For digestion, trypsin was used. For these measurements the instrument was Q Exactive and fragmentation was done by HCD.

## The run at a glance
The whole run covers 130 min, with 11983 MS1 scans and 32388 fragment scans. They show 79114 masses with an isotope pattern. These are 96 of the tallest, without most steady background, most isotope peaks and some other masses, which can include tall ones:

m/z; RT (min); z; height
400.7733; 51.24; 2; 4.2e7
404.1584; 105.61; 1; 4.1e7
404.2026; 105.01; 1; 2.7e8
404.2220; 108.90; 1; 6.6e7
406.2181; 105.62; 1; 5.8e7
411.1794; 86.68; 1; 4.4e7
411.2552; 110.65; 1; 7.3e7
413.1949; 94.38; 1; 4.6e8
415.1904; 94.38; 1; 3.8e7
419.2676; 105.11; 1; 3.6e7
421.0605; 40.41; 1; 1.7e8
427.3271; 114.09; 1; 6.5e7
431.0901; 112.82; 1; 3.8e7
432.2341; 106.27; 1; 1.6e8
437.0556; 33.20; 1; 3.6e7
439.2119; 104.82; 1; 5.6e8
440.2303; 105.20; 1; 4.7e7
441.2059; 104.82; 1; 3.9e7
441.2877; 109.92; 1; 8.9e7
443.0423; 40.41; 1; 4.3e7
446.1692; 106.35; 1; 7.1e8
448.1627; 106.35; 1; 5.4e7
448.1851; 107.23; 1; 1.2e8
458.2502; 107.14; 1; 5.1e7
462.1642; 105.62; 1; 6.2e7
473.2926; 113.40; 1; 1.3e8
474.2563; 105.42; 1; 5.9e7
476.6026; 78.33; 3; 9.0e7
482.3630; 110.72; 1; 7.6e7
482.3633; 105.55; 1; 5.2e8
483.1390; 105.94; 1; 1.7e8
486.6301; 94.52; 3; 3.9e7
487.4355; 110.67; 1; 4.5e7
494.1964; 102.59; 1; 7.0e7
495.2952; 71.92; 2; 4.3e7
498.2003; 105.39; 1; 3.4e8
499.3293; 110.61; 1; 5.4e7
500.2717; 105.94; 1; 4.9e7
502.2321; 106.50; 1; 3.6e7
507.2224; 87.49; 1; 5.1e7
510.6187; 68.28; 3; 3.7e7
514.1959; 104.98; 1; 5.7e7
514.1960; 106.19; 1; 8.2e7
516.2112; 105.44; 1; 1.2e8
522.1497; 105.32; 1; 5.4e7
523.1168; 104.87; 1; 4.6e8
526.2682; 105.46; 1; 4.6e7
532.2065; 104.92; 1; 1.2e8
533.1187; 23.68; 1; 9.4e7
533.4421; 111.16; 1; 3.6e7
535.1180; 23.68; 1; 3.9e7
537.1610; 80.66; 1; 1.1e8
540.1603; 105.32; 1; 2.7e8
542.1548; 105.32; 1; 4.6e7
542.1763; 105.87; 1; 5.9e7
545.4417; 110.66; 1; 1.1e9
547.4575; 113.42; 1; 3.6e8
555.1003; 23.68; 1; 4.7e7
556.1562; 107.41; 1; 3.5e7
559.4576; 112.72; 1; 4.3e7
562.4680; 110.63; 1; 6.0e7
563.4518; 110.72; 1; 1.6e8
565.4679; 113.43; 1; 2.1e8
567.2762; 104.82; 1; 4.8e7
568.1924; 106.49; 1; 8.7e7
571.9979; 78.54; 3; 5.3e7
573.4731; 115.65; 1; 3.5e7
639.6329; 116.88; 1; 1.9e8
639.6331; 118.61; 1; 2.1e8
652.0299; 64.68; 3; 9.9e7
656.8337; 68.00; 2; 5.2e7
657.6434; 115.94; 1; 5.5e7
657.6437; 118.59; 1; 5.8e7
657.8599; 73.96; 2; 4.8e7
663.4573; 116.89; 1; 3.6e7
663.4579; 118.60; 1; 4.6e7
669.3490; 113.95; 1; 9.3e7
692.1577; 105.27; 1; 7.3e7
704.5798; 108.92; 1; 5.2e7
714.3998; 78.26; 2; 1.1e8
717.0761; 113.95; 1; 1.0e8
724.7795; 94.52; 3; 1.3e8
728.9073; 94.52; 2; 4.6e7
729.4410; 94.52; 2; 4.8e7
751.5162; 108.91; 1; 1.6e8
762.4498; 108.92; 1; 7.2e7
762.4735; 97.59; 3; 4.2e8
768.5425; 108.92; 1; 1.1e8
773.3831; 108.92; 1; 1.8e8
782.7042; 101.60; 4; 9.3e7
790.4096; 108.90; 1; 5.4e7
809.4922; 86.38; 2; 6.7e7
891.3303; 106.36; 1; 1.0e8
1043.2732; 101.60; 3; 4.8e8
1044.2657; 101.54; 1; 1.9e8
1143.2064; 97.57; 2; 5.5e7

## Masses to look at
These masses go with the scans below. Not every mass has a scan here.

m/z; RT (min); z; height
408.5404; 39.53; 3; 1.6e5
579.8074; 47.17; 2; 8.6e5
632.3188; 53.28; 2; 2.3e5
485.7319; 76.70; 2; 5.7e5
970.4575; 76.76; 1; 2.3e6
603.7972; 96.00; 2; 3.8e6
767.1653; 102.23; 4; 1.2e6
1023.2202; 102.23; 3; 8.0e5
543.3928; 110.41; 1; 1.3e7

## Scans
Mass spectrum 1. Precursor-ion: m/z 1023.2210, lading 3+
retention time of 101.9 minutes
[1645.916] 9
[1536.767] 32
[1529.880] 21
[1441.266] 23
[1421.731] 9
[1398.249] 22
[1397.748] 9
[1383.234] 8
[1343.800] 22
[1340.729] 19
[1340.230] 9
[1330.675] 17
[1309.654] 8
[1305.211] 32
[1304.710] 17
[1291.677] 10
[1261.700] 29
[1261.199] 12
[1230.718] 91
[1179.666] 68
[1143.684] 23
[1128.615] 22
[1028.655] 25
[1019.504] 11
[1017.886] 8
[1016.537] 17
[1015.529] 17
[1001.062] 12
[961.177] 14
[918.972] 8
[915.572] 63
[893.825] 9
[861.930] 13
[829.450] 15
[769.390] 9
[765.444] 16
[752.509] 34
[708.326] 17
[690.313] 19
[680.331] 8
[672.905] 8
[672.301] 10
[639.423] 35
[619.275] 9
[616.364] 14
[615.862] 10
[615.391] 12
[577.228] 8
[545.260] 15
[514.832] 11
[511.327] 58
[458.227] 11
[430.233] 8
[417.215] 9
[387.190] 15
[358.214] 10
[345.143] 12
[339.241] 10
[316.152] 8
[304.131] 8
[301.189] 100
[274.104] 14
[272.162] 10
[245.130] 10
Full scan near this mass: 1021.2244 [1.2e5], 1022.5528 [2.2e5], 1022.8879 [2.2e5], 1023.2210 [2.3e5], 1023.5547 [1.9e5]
First choice: ALSDASYPFIKDIDWLSDIYLKPLPGK with an M+2 precursor
Certainty: 99%
Assignments: y3 (301.189), y5 (511.327), y6 (639.423), y7 (752.509), y8 (915.572), y9 (1028.655), y9++ (514.832), y10 (1143.684), y11 (1230.718), y11++ (615.862), y12 (1343.800), y13 (1529.880), y13++ (765.444), y17++ (1001.062), y20++ (1179.666), y21++ (1261.199), y22++ (1304.710), y23++ (1340.230), y24++ (1397.748), y25++ (1441.266), y25+++ (961.177), b3 (272.162), b4 (387.190), b5 (458.227), b6 (545.260), b7 (708.326), b13 (1421.731), b14 (1536.767), b15++ (861.930), b18++ (1019.504), b24++ (1383.234), b7-H2O (690.313), a5 (430.233), a7 (680.331), int PF (245.130), int SDA (274.104), int LSD (316.152), int LKP (339.241), int PFI (358.214), y11++ isotope (616.364), y21++ isotope (1261.700), y22++ isotope (1305.211), y23++ isotope (1340.729), y24++ isotope (1398.249)

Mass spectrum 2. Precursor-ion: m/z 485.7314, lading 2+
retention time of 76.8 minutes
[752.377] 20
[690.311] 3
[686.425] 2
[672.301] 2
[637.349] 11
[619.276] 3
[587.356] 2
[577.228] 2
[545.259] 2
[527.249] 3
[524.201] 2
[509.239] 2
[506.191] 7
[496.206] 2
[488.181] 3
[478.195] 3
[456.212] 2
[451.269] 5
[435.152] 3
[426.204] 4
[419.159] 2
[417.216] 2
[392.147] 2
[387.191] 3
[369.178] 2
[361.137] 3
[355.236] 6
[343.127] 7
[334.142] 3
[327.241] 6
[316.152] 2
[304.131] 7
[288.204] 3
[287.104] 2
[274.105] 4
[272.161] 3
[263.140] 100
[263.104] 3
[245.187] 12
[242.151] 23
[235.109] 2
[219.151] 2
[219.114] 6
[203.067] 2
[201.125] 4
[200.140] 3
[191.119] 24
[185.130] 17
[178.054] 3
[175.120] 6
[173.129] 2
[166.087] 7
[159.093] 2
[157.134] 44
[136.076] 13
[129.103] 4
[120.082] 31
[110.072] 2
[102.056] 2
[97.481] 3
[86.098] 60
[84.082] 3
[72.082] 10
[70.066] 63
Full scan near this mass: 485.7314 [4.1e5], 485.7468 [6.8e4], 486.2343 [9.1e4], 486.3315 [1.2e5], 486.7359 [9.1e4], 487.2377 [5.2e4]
First choice: ALSDASYPF
Certainty: 99%
Assignments: y1 (166.087), y2 (263.140), y3 (426.204), b2 (185.130), b3 (272.161), b4 (387.191), b6 (545.259), b4-H2O (369.178), b6-H2O (527.249), b7-H2O (690.311), a2 (157.134), int LS-CO (173.129), int LS (201.125), int SD (203.067), int SDA (274.105), int LSD (316.152), int SDAS (361.137), P immonium (70.066), L/I immonium (86.098), F immonium (120.082), Y immonium (136.076)

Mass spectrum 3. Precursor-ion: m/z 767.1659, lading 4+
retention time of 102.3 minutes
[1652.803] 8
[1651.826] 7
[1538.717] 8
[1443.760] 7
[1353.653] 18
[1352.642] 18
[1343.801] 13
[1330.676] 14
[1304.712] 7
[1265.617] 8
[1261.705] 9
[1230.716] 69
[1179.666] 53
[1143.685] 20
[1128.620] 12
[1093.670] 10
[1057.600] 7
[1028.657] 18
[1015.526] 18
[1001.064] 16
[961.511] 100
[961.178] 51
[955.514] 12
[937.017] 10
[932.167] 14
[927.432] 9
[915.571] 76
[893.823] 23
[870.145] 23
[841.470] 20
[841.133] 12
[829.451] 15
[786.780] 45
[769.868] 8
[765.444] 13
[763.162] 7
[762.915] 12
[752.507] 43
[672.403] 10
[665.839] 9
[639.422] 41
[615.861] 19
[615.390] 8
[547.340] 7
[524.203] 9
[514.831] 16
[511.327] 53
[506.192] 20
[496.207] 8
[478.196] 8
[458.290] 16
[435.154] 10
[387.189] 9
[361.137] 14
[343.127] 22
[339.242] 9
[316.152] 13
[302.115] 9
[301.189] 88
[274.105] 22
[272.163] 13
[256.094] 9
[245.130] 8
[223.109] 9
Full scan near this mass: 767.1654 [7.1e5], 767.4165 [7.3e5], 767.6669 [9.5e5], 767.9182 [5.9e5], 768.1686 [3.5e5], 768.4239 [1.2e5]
First choice: ALSDASYPFIKDIDWLSDIYLKPLPGK
Certainty: 99%
Assignments: y3 (301.189), y5 (511.327), y6 (639.422), y7 (752.507), y8 (915.571), y8++ (458.290), y9 (1028.657), y9++ (514.831), y10 (1143.685), y11 (1230.716), y11++ (615.861), y12 (1343.801), y12++ (672.403), y13++ (765.444), y16++ (937.017), y17++ (1001.064), y18++ (1057.600), y20++ (1179.666), y20+++ (786.780), y21+++ (841.133), y22++ (1304.712), y22+++ (870.145), y23+++ (893.823), y24+++ (932.167), y25+++ (961.178), b3 (272.163), b4 (387.189), p-NH3++++ (762.915), int PF (245.130), int SDA-H2O (256.094), int SDA (274.105), int DW (302.115), int LSD (316.152), int LKP (339.242), int SDAS (361.137), p-NH3++++ isotope (763.162), y21+++ isotope (841.470), y25+++ isotope (961.511)

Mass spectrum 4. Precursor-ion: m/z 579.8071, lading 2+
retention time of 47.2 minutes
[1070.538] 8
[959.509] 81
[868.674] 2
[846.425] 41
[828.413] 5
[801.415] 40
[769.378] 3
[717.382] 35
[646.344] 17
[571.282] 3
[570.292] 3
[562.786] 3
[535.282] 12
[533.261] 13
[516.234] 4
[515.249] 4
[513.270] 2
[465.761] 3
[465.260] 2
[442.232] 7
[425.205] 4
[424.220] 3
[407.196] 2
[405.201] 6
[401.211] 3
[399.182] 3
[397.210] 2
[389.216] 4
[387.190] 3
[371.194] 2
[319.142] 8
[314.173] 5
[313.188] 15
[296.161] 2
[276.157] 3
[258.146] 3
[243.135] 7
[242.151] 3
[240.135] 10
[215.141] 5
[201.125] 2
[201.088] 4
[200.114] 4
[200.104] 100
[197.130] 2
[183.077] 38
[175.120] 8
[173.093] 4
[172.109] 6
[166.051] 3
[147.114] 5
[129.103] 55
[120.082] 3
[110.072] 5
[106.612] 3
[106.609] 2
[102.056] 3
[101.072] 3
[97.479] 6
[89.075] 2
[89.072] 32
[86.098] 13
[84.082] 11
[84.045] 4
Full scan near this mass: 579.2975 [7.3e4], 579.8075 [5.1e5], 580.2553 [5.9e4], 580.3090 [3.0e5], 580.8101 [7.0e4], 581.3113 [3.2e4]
First choice: AQLEAIEQEK
Certainty: 95%
Assignments: y1 (147.114), y2 (276.157), y4 (533.261), y5 (646.344), y6 (717.382), y7 (846.425), y8 (959.509), b2 (200.104), b3 (313.188), b4 (442.232), b5 (513.270), y1-H2O (129.103), y2-H2O (258.146), y3-NH3 (387.190), y4-H2O (515.249), y4-NH3 (516.234), y7-H2O (828.413), y9-NH3 (1070.538), y9-H2O++ (535.282), b2-NH3 (183.077), b3-NH3 (296.161), b4-H2O (424.220), b4-NH3 (425.205), a2 (172.109), int EA-CO (173.093), int EA (201.088), int LE-CO (215.141), int QL (242.151), int LE (243.135), int LEA (314.173), int QLE (371.194), E-H2O immonium (84.045), K-NH3 immonium (84.082), L/I immonium (86.098), Q immonium (101.072), E immonium (102.056)

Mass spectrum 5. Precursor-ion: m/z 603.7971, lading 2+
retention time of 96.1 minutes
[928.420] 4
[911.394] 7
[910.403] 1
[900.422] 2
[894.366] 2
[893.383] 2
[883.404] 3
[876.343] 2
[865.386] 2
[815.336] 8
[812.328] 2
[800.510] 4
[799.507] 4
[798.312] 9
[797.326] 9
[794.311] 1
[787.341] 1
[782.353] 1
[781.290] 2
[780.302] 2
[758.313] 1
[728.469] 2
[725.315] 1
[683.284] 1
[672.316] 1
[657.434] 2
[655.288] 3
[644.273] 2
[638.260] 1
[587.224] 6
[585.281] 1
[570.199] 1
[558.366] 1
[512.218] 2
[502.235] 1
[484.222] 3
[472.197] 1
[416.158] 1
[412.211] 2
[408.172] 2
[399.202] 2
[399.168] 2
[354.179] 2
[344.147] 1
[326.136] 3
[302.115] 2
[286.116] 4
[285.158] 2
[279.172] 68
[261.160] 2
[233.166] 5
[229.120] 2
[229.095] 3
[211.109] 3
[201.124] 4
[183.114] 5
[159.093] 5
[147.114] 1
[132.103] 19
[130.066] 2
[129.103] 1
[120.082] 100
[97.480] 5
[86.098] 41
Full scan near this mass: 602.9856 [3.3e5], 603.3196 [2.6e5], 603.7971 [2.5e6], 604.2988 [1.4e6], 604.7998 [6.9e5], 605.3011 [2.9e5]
First choice: EVDWNNGIFL
Certainty: 99%
Assignments: y1 (132.103), y2 (279.172), b2 (229.120), b3 (344.147), b5 (644.273), b6 (758.313), b7 (815.336), b8 (928.420), y2-H2O (261.160), b2-H2O (211.109), b3-H2O (326.136), b4-H2O (512.218), b7-H2O (797.326), b7-NH3 (798.312), b8-H2O (910.403), b8-NH3 (911.394), a2 (201.124), a7 (787.341), a8 (900.422), int NN (229.095), int NGI (285.158), int NNG (286.116), int DW (302.115), int NNGI (399.202), int DWN (416.158), int WNNG (472.197), L/I immonium (86.098), F immonium (120.082), W immonium (159.093)

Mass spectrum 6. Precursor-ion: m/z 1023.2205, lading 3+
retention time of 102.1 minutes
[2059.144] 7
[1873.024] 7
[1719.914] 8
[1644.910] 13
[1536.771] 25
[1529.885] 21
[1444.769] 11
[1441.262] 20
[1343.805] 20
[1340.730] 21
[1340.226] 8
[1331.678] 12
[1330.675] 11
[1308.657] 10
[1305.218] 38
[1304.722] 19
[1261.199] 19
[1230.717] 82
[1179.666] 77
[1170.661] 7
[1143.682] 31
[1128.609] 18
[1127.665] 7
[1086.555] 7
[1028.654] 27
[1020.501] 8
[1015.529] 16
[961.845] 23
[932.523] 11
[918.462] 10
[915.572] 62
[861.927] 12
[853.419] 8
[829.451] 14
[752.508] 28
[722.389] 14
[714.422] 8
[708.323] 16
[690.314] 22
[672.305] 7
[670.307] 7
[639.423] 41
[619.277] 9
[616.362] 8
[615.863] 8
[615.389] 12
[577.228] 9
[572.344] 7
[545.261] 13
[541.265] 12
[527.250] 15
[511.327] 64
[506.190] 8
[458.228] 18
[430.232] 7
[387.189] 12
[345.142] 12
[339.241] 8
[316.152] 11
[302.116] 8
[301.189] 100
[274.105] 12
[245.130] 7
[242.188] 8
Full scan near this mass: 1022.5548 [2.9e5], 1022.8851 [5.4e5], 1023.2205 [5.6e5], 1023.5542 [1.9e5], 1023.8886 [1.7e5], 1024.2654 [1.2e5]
First choice: ALSDASYPFIKDIDWLSDIYLKPLPGK with an M+2 precursor
Certainty: 99%
Assignments: y3 (301.189), y5 (511.327), y6 (639.423), y7 (752.508), y8 (915.572), y9 (1028.654), y10 (1143.682), y10++ (572.344), y11 (1230.717), y11++ (615.863), y12 (1343.805), y13 (1529.885), y14 (1644.910), y16 (1873.024), y20++ (1179.666), y21++ (1261.199), y22++ (1304.722), y23++ (1340.226), y25++ (1441.262), b4 (387.189), b5 (458.228), b6 (545.261), b7 (708.323), b12 (1308.657), b14 (1536.771), b15++ (861.927), b16++ (918.462), y20-H2O++ (1170.661), b6-H2O (527.250), b7-H2O (690.314), b15-NH3++ (853.419), a5 (430.232), int IK (242.188), int PF (245.130), int SDA (274.105), int DW (302.116), int LSD (316.152), int LKP (339.241), int PFIKDI (714.422), y11++ isotope (616.362), y22++ isotope (1305.218), y23++ isotope (1340.730)

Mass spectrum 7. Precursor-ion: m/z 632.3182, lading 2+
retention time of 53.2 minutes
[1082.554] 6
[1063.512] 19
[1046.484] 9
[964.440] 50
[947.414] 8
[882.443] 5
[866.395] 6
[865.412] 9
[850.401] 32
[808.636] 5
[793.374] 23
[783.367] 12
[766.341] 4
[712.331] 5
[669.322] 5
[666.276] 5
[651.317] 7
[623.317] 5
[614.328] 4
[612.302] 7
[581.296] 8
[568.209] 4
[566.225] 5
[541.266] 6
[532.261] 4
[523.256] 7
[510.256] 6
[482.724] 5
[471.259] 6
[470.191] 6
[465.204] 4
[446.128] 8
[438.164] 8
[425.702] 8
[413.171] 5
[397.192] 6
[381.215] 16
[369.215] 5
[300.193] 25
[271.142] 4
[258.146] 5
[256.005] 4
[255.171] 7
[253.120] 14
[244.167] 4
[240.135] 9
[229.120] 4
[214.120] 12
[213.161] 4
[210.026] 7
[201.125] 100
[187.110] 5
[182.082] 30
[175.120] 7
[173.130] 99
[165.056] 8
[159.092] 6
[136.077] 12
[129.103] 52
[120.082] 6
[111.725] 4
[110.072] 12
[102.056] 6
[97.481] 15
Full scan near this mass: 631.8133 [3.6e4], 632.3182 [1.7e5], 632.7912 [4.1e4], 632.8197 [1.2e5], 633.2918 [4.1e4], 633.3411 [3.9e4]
First choice: SLVNGPDAEKAY
Certainty: 99%
Assignments: y1 (182.082), y2 (253.120), y3 (381.215), y4 (510.256), y5 (581.296), y7 (793.374), y7++ (397.192), y8 (850.401), y8++ (425.702), y9 (964.440), y9++ (482.724), y10 (1063.512), y10++ (532.261), b2 (201.125), b3 (300.193), b5 (471.259), b11 (1082.554), y9-NH3 (947.414), y10-NH3 (1046.484), y10-H2O++ (523.256), b9-H2O (865.412), b9-NH3 (866.395), a2 (173.130), p-H2O++ (623.317), int LV (213.161), int VN (214.120), int EK-H2O (240.135), int EK (258.146), int VNG (271.142), int PDAE (413.171), int PDAEK (541.266), int PDAEKA (612.302), E immonium (102.056), Y immonium (136.077)

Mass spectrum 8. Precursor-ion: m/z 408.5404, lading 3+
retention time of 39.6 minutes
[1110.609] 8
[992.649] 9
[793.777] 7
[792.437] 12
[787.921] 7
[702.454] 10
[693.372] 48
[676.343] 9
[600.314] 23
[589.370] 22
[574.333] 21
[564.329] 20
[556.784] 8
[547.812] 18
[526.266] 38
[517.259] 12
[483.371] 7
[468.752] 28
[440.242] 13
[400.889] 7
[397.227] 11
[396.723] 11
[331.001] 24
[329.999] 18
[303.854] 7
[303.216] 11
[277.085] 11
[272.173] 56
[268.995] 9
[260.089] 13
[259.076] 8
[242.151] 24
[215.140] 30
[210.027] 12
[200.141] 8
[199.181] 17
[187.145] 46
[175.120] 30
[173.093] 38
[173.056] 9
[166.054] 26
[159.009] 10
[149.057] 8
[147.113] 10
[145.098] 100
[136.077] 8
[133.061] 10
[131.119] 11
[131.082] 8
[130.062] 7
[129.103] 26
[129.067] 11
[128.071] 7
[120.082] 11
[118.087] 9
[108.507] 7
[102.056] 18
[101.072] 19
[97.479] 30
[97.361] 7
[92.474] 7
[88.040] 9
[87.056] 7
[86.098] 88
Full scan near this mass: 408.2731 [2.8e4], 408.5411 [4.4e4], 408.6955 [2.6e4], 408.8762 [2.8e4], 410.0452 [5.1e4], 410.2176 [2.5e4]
First choice: TADGSVENFKR
Certainty: 99%
Assignments: y1 (175.120), y2 (303.216), y4 (564.329), y5 (693.372), y6 (792.437), y6++ (396.723), y7++ (440.242), y8++ (468.752), y9++ (526.266), b2 (173.093), y5-NH3 (676.343), y9-H2O++ (517.259), a2 (145.098), int DGS (260.089), N immonium (87.056), D immonium (88.040), E immonium (102.056), F immonium (120.082), y6++ isotope (397.227)

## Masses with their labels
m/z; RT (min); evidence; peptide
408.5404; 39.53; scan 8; TADGSVENFKR
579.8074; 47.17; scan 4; AQLEAIEQEK
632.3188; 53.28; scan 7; SLVNGPDAEKAY
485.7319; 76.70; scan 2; ALSDASYPF
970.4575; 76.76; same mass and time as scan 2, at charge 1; ALSDASYPF
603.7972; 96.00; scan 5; EVDWNNGIFL
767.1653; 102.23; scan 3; ALSDASYPFIKDIDWLSDIYLKPLPGK
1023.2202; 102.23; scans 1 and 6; ALSDASYPFIKDIDWLSDIYLKPLPGK with an M+2 precursor
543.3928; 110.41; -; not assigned